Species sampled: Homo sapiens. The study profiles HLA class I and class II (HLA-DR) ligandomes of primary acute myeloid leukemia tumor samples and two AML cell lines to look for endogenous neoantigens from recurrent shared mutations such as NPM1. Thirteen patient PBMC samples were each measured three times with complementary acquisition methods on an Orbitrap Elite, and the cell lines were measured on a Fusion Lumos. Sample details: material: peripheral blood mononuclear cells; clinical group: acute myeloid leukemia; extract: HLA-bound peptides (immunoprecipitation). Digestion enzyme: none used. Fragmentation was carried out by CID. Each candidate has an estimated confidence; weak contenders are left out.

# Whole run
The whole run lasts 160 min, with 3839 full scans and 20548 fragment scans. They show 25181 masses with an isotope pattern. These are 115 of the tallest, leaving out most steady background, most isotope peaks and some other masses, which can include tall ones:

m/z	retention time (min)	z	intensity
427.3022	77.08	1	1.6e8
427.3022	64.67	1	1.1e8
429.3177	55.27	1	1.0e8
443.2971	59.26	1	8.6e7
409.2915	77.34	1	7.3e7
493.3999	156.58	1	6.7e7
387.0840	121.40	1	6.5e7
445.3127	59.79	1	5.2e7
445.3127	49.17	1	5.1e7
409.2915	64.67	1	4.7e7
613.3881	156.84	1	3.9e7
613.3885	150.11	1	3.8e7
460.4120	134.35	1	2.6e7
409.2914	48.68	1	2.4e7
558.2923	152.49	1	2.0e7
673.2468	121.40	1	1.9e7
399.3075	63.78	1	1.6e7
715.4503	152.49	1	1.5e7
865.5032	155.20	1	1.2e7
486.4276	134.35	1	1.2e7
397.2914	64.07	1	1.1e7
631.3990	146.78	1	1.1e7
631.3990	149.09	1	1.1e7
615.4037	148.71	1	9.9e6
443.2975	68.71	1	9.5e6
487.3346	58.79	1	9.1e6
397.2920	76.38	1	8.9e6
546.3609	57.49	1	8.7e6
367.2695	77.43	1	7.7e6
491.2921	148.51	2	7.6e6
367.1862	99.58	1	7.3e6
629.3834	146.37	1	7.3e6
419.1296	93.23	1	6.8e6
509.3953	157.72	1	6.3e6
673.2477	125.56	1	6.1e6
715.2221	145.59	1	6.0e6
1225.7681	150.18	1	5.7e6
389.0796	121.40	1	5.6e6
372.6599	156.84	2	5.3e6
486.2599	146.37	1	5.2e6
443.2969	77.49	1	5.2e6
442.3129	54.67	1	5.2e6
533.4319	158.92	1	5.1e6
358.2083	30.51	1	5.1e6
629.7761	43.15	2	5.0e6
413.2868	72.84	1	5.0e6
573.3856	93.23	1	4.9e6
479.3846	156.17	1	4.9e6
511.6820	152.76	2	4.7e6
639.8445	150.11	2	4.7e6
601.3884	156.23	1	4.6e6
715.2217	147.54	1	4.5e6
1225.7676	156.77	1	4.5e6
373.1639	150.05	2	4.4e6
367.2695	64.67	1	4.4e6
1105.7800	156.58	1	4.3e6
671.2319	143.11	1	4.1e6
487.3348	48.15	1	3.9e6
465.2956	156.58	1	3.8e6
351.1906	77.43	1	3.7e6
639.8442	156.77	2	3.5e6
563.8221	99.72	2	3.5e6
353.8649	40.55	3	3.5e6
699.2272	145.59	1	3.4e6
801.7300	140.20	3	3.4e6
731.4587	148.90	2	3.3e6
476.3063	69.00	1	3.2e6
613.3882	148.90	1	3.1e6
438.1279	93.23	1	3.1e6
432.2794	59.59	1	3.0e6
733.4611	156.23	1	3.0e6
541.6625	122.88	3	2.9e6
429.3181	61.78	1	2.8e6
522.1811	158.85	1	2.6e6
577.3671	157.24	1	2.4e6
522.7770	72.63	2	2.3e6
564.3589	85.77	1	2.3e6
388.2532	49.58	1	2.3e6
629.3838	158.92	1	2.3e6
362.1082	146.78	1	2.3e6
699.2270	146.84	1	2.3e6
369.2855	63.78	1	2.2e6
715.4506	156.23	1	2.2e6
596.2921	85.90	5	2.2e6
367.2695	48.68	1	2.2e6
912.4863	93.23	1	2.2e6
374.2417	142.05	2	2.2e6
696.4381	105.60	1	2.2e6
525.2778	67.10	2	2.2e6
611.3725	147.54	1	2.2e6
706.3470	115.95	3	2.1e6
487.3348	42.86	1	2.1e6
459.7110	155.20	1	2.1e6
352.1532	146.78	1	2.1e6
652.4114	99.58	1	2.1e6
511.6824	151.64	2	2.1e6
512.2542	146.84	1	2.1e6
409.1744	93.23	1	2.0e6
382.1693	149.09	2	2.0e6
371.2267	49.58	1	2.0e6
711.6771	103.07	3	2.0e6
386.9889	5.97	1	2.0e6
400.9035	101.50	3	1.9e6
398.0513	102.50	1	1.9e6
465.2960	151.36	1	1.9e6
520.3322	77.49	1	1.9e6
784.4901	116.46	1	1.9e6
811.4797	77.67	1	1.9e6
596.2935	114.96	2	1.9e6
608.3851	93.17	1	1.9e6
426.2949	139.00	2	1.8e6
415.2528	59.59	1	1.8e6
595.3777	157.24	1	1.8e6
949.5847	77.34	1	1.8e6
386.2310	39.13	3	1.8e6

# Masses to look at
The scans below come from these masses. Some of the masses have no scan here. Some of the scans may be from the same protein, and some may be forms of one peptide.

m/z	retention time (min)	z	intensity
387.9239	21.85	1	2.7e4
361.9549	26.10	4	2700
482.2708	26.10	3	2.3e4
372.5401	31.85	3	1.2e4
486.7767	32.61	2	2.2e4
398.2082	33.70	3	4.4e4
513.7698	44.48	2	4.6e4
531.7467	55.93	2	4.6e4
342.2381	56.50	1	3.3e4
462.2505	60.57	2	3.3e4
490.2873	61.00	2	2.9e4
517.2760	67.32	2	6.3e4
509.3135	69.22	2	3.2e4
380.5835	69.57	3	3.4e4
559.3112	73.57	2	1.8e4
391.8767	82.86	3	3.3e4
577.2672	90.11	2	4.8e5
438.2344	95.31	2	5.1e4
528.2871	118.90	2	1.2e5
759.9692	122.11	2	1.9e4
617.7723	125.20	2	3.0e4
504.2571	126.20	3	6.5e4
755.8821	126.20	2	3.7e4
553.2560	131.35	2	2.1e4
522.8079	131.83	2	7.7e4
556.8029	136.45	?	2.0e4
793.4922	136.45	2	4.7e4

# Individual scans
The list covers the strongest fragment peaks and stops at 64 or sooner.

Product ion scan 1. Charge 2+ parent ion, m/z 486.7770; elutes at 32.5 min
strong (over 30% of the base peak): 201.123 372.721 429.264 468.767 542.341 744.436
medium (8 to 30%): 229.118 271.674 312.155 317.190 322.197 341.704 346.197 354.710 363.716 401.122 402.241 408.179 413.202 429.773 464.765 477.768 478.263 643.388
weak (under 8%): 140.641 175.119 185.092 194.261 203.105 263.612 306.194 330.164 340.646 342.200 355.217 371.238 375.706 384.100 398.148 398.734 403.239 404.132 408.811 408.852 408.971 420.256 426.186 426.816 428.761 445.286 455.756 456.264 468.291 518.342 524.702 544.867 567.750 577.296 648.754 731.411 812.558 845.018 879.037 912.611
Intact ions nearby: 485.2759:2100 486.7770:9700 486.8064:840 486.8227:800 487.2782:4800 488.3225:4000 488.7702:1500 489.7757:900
Leading candidate: DITTPKAAR (secure, 99%)
Fragment annotation:
175.119	y1
317.190	y3
445.286	y4
542.341	y5
271.674	y5^2+
643.388	y6
322.197	y6^2+
744.436	y7
372.721	y7^2+
429.264	y8^2+
229.118	b2
330.164	b3
363.716	y7-H2O^2+
420.256	y8-H2O^2+
312.155	b3-H2O
413.202	b4-H2O
201.123	a2
477.768	prec-H2O^2+
478.263	prec-NH3^2+

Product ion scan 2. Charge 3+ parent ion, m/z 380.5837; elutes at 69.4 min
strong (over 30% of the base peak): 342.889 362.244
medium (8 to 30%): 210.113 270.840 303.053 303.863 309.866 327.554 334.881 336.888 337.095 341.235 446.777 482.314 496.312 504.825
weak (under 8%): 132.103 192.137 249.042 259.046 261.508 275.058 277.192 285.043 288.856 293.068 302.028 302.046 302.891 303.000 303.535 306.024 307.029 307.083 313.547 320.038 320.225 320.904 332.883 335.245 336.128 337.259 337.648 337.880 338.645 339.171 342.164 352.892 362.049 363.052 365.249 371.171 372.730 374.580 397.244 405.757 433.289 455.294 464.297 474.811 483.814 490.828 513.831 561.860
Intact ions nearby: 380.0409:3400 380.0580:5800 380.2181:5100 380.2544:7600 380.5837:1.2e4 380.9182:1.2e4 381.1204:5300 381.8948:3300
Leading candidate: VRRLREVVL (probable, 90%)
Fragment annotation:
132.103	y1
341.235	b5^2+
405.757	b6^2+
455.294	b7^2+
504.825	b8^2+
397.244	b6-NH3^2+
446.777	b7-NH3^2+
496.312	b8-NH3^2+
374.580	prec-H2O^3+

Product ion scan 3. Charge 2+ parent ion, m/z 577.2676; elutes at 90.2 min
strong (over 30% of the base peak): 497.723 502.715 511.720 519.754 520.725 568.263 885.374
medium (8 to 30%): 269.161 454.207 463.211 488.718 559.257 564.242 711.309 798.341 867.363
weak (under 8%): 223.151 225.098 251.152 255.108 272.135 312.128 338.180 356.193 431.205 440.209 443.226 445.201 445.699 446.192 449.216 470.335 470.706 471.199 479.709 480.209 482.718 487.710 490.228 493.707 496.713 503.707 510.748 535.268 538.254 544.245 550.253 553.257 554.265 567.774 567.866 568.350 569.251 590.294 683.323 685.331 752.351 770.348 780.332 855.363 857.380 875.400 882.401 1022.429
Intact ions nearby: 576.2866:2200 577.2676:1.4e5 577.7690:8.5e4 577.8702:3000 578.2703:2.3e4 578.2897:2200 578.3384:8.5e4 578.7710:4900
Leading candidate: DRYEFSSHI (secure, 99%)
Fragment annotation:
269.161	y2
356.193	y3
443.226	y4
590.294	y5
882.401	y7
519.754	y8^2+
272.135	b2
564.242	b4
711.309	b5
798.341	b6
885.374	b7
1022.429	b8
511.720	b8^2+
251.152	y2-H2O
338.180	y3-H2O
510.748	y8-H2O^2+
255.108	b2-NH3
780.332	b6-H2O
867.363	b7-H2O
502.715	b8-H2O^2+
770.348	a6
857.380	a7
568.263	prec-H2O^2+
225.098	SH internal
312.128	SSH internal
431.205	RYE-H2O internal
449.216	RYE internal

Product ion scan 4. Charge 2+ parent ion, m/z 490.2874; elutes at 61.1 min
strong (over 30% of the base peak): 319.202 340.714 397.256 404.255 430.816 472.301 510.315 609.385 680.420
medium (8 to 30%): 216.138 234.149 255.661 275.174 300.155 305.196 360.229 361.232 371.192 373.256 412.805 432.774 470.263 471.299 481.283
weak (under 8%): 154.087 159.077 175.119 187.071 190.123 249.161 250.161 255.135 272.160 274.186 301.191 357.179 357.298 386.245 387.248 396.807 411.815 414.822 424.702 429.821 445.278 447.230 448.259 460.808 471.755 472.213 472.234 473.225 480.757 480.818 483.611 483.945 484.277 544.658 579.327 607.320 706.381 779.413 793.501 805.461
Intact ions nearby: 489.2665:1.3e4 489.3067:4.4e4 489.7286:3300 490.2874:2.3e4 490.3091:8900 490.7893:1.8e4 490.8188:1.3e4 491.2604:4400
Leading candidate: DAIAVHVVR (secure, 99%)
Fragment annotation:
175.119	y1
274.186	y2
373.256	y3
510.315	y4
255.661	y4^2+
609.385	y5
305.196	y5^2+
680.420	y6
340.714	y6^2+
793.501	y7
397.256	y7^2+
432.774	y8^2+
187.071	b2
300.155	b3
371.192	b4
470.263	b5
607.320	b6
706.381	b7
805.461	b8
159.077	a2
272.160	a3
579.327	a6
481.283	prec-H2O^2+

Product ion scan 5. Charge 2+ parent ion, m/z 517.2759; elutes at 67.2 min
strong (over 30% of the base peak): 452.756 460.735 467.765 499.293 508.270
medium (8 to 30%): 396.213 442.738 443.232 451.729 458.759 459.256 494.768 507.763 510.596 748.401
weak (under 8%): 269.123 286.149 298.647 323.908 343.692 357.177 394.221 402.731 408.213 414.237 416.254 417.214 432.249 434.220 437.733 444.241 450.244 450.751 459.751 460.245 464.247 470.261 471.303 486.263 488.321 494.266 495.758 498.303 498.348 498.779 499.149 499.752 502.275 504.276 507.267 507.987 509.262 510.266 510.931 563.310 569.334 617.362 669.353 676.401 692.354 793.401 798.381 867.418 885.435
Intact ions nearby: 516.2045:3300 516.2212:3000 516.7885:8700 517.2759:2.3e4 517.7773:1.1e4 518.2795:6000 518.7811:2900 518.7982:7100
Leading candidate: ERMLRESL (secure, 99%)
Fragment annotation:
504.276	y4
617.362	y5
748.401	y6
452.756	y7^2+
286.149	b2
343.692	b5^2+
408.213	b6^2+
451.729	b7^2+
486.263	y4-H2O
444.241	y7-NH3^2+
269.123	b2-NH3
669.353	b5-NH3
508.270	prec-H2O^2+

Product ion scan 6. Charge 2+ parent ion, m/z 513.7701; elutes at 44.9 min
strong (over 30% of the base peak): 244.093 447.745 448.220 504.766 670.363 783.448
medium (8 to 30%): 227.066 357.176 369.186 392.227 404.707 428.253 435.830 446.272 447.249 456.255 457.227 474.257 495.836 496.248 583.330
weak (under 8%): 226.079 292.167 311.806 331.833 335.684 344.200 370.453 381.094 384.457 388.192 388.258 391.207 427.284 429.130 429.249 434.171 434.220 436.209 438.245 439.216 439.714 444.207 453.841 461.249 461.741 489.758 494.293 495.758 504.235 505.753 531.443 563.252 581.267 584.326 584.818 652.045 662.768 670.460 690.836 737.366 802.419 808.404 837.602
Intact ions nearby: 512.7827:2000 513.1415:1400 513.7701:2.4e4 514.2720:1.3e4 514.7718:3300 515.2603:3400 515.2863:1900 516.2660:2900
Leading candidate: DQISHRASL (secure, 99%)
Fragment annotation:
446.272	y4
583.330	y5
292.167	y5^2+
670.363	y6
335.684	y6^2+
783.448	y7
392.227	y7^2+
456.255	y8^2+
244.093	b2
357.176	b3
444.207	b4
581.267	b5
737.366	b6
369.186	b6^2+
808.404	b7
404.707	b7^2+
448.220	b8^2+
429.249	y4-NH3
447.249	y8-H2O^2+
447.745	y8-NH3^2+
226.079	b2-H2O
227.066	b2-NH3
563.252	b5-H2O
439.216	b8-H2O^2+
439.714	b8-NH3^2+
504.766	prec-H2O^2+

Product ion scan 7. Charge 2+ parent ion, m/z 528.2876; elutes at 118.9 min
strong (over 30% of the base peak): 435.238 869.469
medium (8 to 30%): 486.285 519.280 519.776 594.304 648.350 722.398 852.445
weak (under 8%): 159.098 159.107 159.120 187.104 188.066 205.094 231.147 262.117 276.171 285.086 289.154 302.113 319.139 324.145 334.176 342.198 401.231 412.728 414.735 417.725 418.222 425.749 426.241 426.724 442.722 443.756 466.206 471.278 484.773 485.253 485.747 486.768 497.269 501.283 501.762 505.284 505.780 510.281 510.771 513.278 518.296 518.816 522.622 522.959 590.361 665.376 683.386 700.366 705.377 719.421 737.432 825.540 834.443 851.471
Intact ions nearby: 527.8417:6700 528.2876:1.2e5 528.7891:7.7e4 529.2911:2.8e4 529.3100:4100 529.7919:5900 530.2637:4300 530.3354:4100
Leading candidate: SVFKKFNW (secure, 99%)
Fragment annotation:
205.094	y1
319.139	y2
466.206	y3
594.304	y4
722.398	y5
869.469	y6
435.238	y6^2+
484.773	y7^2+
334.176	b3
590.361	b5
737.432	b6
851.471	b7
426.241	b7^2+
302.113	y2-NH3
705.377	y5-NH3
852.445	y6-NH3
426.724	y6-NH3^2+
719.421	b6-H2O
834.443	b7-NH3
417.725	b7-NH3^2+
519.280	prec-H2O^2+
519.776	prec-NH3^2+
262.117	FN internal
276.171	FK internal

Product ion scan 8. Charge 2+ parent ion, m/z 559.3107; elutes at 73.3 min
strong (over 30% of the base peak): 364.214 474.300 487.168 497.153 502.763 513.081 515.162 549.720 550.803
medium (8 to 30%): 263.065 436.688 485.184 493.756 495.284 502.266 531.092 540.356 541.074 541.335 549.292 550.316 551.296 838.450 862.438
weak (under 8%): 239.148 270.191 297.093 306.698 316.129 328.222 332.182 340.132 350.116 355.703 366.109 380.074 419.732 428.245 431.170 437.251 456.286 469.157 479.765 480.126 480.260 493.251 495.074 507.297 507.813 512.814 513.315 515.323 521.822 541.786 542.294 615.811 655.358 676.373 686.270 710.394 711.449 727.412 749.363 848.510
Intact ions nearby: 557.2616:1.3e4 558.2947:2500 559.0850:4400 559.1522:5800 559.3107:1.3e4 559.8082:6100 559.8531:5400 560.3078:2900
Leading candidate: VRLSRDQML (secure, 99%)
Fragment annotation:
749.363	y6
862.438	y7
456.286	b4
306.698	b5^2+
727.412	b6
364.214	b6^2+
428.245	b7^2+
493.756	b8^2+
239.148	b2-NH3
710.394	b6-NH3
355.703	b6-NH3^2+
838.450	b7-NH3
419.732	b7-NH3^2+
550.316	prec-H2O^2+
550.803	prec-NH3^2+

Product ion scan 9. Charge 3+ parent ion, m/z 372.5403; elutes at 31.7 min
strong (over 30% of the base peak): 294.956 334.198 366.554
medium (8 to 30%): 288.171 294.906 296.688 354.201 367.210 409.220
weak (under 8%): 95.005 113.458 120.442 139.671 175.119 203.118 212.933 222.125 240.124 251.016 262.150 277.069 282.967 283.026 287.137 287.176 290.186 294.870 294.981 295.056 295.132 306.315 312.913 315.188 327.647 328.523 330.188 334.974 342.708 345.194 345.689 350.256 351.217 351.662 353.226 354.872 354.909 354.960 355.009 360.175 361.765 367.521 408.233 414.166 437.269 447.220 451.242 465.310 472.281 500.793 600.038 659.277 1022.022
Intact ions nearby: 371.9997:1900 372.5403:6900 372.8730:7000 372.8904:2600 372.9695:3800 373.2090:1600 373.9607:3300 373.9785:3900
Leading candidate: DGKRLHFSR (probable, 90%)
Fragment annotation:
175.119	y1
262.150	y2
409.220	y3
330.188	y5^2+
408.233	y6^2+
472.281	y7^2+
315.188	y7^3+
500.793	y8^2+
334.198	y8^3+
354.201	b6^2+
345.194	b6-H2O^2+
345.689	b6-NH3^2+

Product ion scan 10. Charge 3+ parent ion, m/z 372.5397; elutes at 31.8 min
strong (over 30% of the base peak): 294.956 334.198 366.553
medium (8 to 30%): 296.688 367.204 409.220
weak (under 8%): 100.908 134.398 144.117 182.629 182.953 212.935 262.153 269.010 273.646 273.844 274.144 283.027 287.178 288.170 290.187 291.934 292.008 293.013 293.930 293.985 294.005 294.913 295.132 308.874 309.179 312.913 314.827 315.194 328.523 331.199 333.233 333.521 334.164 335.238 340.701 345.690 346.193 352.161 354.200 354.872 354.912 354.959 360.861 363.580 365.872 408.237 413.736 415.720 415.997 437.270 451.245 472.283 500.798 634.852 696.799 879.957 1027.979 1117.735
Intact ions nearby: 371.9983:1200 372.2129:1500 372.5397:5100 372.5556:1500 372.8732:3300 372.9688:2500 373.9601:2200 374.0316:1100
The same precursor as scan 9 and at about the same time. The peaks in common include scan 9's b6^2+, y2, y3, y6^2+, y7^2+, y7^3+, y8^2+ and y8^3+.
Leading candidate: DGKRLHFSR (probable, 90%)
Fragment annotation:
262.153	y2
409.220	y3
273.646	y4^2+
408.237	y6^2+
472.283	y7^2+
315.194	y7^3+
500.798	y8^2+
334.198	y8^3+
354.200	b6^2+
345.690	b6-NH3^2+

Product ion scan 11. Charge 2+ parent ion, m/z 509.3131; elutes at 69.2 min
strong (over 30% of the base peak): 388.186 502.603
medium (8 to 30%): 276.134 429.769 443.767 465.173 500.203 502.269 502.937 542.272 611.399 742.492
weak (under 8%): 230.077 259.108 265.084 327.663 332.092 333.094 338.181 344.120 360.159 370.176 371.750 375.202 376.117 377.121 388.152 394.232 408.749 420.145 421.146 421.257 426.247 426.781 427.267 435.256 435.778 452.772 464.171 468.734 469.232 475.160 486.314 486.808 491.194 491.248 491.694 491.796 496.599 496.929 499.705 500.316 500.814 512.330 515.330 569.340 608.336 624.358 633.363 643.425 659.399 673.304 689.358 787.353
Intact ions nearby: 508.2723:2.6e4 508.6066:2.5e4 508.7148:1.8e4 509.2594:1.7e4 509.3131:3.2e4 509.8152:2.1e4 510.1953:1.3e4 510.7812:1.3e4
Leading candidate: FQVKRQVL (secure, 99%)
Fragment annotation:
515.330	y4
643.425	y5
742.492	y6
371.750	y6^2+
435.778	y7^2+
276.134	b2
375.202	b3
659.399	b5
394.232	b6^2+
443.767	b7^2+
427.267	y7-NH3^2+
259.108	b2-NH3
435.256	b7-NH3^2+

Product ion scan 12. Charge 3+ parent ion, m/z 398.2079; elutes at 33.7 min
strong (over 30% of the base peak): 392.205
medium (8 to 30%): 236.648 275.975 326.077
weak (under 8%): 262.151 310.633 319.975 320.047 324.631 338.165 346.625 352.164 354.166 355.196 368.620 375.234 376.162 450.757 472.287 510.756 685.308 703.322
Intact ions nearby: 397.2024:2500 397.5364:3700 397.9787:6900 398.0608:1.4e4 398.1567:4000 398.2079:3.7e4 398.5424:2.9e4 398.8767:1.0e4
Leading candidate: EYYKHPISR (secure, 99%)
Fragment annotation:
262.151	y2
375.234	y3
472.287	y4
236.648	y4^2+
450.757	y7^2+
355.196	y8^3+
703.322	b5-H2O
352.164	b5-H2O^2+
392.205	prec-H2O^3+

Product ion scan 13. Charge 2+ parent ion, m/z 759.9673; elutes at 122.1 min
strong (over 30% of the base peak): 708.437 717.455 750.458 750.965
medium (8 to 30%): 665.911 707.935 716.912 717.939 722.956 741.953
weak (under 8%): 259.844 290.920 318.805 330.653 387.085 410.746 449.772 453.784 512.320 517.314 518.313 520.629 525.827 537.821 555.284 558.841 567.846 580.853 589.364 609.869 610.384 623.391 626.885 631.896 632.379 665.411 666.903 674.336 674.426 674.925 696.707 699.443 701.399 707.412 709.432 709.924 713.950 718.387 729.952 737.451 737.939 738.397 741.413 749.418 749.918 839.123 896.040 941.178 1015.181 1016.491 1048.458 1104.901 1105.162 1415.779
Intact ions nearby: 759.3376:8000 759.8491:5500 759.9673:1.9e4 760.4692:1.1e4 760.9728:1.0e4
Leading candidate: none found

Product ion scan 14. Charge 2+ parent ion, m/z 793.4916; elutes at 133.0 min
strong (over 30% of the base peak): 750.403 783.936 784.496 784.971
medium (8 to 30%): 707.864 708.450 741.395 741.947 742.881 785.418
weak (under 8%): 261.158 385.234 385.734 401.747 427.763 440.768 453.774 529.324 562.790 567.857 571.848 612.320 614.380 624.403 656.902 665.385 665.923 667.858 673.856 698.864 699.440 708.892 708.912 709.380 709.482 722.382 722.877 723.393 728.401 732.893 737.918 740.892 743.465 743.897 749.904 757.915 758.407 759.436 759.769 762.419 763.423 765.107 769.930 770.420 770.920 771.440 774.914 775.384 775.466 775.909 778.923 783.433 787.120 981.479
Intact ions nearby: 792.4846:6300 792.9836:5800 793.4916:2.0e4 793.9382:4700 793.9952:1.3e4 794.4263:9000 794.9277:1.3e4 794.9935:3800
Leading candidate: no reliable match

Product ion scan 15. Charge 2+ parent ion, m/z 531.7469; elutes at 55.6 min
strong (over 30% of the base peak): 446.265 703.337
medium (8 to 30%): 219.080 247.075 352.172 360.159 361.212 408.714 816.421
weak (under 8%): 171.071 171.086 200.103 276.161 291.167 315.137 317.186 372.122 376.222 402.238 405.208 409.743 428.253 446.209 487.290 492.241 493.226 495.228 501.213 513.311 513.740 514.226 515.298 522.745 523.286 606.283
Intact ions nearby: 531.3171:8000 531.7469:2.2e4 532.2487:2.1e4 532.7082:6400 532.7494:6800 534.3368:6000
Leading candidate: DMLPNSTER (secure, 99%)
Fragment annotation:
405.208	y3
492.241	y4
606.283	y5
703.337	y6
352.172	y6^2+
816.421	y7
408.714	y7^2+
247.075	b2
360.159	b3
219.080	a2
522.745	prec-H2O^2+

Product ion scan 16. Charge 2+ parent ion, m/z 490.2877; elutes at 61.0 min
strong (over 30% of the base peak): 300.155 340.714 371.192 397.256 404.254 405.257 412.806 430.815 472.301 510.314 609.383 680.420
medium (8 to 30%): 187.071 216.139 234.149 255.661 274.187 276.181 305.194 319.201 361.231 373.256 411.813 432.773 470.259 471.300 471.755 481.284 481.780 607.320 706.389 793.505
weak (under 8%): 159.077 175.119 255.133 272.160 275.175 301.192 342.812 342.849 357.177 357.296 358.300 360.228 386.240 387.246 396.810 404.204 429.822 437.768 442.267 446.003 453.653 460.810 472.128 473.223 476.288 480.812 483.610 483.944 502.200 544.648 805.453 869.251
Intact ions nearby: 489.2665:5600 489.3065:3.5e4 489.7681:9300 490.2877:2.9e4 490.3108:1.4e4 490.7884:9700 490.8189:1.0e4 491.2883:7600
The same precursor as scan 4 and at about the same time. Shared peaks include that scan's y4^2+, y5, y5^2+, y6, y6^2+, y7, y7^2+ and y8^2+.
Leading candidate: DAIAVHVVR (secure, 99%)
Fragment annotation:
175.119	y1
274.187	y2
373.256	y3
510.314	y4
255.661	y4^2+
609.383	y5
305.194	y5^2+
680.420	y6
340.714	y6^2+
793.505	y7
397.256	y7^2+
432.773	y8^2+
187.071	b2
300.155	b3
371.192	b4
470.259	b5
607.320	b6
706.389	b7
805.453	b8
159.077	a2
272.160	a3
442.267	a5
481.284	prec-H2O^2+

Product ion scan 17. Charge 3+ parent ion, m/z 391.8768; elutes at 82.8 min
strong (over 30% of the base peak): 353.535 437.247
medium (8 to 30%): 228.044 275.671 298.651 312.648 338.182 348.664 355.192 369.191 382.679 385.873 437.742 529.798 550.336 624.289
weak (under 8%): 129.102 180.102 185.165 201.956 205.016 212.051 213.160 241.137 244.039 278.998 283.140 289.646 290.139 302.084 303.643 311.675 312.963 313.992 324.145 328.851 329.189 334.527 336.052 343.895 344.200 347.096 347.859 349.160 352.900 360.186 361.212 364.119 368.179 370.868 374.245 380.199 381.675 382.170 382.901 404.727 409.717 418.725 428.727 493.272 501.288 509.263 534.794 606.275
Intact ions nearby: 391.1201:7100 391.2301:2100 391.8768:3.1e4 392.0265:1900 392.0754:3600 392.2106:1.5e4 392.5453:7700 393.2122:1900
Leading candidate: DGKWHLVYR (secure, 99%)
Fragment annotation:
338.182	y2
437.247	y3
550.336	y4
275.671	y4^2+
344.200	y5^2+
501.288	y7^2+
334.527	y7^3+
529.798	y8^2+
353.535	y8^3+
624.289	b5
312.648	b5^2+
369.191	b6^2+
418.725	b7^2+
428.727	y6-NH3^2+
283.140	b3-H2O
606.275	b5-H2O
303.643	b5-H2O^2+
360.186	b6-H2O^2+
409.717	b7-H2O^2+
385.873	prec-H2O^3+
185.165	LV-CO internal
213.160	LV internal
324.145	WH internal
509.263	GKWH internal

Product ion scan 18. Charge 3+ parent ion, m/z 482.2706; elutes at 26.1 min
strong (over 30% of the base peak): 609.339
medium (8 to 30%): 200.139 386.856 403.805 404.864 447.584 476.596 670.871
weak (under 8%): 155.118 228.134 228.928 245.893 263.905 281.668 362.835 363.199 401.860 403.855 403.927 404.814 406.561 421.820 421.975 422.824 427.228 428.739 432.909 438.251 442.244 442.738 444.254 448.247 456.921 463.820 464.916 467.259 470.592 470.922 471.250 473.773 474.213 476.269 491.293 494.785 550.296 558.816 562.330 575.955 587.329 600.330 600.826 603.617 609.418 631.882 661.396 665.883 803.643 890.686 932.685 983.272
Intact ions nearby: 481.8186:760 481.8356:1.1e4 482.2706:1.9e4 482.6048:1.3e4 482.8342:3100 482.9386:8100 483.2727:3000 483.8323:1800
Leading candidate: NITQRGNVAKTSR (secure, 98%)
Fragment annotation:
363.199	y3
491.293	y4
562.330	y5
281.668	y5^2+
661.396	y6
494.785	y9^2+
558.816	y10^2+
609.339	y11^2+
406.561	y11^3+
665.883	y12^2+
444.254	y12^3+
228.134	b2
442.244	b8^2+
550.296	y10-NH3^2+
600.330	y11-H2O^2+
600.826	y11-NH3^2+
200.139	a2
476.269	prec-H2O^3+
476.596	prec-NH3^3+

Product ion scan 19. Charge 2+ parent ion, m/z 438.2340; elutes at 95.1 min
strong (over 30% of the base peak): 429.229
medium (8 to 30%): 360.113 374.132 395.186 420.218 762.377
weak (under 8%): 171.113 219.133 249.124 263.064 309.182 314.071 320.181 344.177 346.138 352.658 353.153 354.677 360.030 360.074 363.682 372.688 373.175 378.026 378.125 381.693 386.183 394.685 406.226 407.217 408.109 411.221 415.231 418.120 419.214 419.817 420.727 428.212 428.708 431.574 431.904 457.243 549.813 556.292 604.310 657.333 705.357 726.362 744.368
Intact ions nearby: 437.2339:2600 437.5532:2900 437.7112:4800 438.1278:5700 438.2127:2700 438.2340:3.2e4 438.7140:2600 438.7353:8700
Leading candidate: IGTFHTSL (secure, 99%)
Fragment annotation:
219.133	y2
320.181	y3
457.243	y4
604.310	y5
705.357	y6
762.377	y7
381.693	y7^2+
171.113	b2
556.292	b5
657.333	b6
744.368	b7
372.688	b7^2+
344.177	y6-H2O^2+
726.362	b7-H2O
363.682	b7-H2O^2+
429.229	prec-H2O^2+
249.124	TF internal
386.183	TFH internal

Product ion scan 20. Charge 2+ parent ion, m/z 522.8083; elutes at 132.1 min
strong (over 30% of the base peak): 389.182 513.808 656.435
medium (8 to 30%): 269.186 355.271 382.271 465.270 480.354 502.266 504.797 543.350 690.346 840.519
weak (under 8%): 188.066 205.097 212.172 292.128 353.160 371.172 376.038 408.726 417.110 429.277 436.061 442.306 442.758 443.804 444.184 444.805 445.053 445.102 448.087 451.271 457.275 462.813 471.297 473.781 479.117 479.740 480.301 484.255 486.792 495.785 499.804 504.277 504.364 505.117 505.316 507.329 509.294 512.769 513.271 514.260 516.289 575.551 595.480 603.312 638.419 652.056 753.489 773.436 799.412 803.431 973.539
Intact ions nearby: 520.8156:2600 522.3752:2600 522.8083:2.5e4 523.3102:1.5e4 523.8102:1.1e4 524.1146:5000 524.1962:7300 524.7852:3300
Leading candidate: KIISTLPSW (secure, 99%)
Fragment annotation:
205.097	y1
292.128	y2
389.182	y3
502.266	y4
603.312	y5
690.346	y6
803.431	y7
355.271	b3
442.306	b4
543.350	b5
656.435	b6
753.489	b7
840.519	b8
371.172	y3-H2O
484.255	y4-H2O
638.419	b6-H2O
513.808	prec-H2O^2+

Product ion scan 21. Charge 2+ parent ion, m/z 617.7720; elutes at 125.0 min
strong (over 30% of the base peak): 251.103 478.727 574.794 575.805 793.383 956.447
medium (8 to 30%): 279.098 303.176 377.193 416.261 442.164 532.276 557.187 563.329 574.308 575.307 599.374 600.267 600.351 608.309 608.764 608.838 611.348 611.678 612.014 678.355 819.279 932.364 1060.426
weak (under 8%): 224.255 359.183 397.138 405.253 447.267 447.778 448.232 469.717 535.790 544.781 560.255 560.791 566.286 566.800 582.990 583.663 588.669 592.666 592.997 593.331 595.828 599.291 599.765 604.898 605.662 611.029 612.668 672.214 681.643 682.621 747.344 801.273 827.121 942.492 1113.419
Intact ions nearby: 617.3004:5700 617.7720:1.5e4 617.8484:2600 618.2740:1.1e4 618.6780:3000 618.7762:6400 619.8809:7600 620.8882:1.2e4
Leading candidate: DYYDDFLQR (secure, 99%)
Fragment annotation:
303.176	y2
416.261	y3
563.329	y4
678.355	y5
793.383	y6
956.447	y7
478.727	y7^2+
560.255	y8^2+
279.098	b2
442.164	b3
557.187	b4
672.214	b5
819.279	b6
932.364	b7
1060.426	b8
469.717	y7-H2O^2+
801.273	b6-H2O
251.103	a2
608.764	prec-H2O^2+

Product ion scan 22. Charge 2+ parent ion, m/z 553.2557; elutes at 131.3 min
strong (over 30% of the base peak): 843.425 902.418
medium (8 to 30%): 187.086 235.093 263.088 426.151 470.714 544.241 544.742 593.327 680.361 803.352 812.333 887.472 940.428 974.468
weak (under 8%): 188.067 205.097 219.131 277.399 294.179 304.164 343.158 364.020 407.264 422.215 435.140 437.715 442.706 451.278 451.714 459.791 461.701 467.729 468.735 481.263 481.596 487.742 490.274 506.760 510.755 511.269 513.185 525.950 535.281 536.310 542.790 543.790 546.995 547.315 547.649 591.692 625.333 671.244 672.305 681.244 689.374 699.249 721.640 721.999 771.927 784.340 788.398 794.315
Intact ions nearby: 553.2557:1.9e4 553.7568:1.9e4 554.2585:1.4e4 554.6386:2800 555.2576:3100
Leading candidate: MMYSGELKF (secure, 99%)
Fragment annotation:
294.179	y2
407.264	y3
536.310	y4
593.327	y5
680.361	y6
843.425	y7
422.215	y7^2+
974.468	y8
487.742	y8^2+
263.088	b2
426.151	b3
513.185	b4
699.249	b6
812.333	b7
940.428	b8
470.714	b8^2+
681.244	b6-H2O
794.315	b7-H2O
235.093	a2
784.340	a7
544.742	prec-NH3^2+

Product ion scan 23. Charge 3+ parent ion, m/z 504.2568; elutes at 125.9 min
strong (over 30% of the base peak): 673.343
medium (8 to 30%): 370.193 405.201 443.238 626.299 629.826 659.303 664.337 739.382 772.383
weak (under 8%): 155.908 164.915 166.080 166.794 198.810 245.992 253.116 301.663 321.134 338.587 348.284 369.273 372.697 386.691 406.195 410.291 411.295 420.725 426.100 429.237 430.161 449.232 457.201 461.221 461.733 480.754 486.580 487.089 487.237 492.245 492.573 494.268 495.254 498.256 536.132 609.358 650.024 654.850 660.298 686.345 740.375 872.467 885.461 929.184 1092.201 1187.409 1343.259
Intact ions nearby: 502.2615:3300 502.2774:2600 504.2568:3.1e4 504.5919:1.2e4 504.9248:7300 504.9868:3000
Leading candidate: KQATDDIIKNMSF (secure, 99%)
Fragment annotation:
253.116	y2
626.299	y5
739.382	y6
370.193	y6^2+
429.237	b4
659.303	b6
772.383	b7
386.691	b7^2+
885.461	b8
443.238	b8^2+
629.826	b11^2+
673.343	b12^2+
664.337	b12-H2O^2+
498.256	prec-H2O^3+

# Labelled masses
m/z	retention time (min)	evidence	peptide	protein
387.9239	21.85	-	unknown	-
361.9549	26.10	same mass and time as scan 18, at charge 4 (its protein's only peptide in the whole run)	NITQRGNVAKTSR	SERP1 (rests on one peptide)
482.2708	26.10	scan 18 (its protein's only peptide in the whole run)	NITQRGNVAKTSR	SERP1 (rests on one peptide)
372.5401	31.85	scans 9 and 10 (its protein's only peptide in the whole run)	DGKRLHFSR	LY75 (rests on one peptide)
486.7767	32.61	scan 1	DITTPKAAR	PSIP1
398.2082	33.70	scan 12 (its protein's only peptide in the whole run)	EYYKHPISR	NDUFB5 (rests on one peptide)
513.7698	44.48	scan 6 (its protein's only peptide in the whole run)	DQISHRASL	ZC3HAV1 (rests on one peptide)
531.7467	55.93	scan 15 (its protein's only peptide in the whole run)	DMLPNSTER	PCBP2 (or a close relative) (rests on one peptide)
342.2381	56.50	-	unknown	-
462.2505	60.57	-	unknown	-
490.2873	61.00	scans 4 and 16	DAIAVHVVR	NBEAL2
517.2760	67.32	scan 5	ERMLRESL	NUP155
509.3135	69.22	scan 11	FQVKRQVL	CCT2
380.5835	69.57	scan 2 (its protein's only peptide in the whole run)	VRRLREVVL	TRIM6 (rests on one peptide)
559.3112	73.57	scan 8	VRLSRDQML	PPP6R3
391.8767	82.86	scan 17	DGKWHLVYR	CPNE1
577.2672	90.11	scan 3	DRYEFSSHI	IKZF1 (or a close relative)
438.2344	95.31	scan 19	IGTFHTSL	CPNE1
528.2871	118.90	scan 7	SVFKKFNW	SMARCA5
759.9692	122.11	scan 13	unknown	-
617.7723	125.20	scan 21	DYYDDFLQR	ABTB1
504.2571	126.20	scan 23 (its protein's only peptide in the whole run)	KQATDDIIKNMSF	IFT74 (rests on one peptide)
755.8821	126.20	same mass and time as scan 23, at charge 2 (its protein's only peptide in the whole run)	KQATDDIIKNMSF	IFT74 (rests on one peptide)
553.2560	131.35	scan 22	MMYSGELKF	IMPDH2 (or a close relative)
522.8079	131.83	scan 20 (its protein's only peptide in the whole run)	KIISTLPSW	DAPK1 (rests on one peptide)
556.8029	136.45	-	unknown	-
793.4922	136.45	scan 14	unknown	-

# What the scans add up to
- Scans 17 and 19: 2 peptides of Copine-1 (CPNE1, Q99829). These scans cover residues 169-177 and 224-231 of its 537 residues.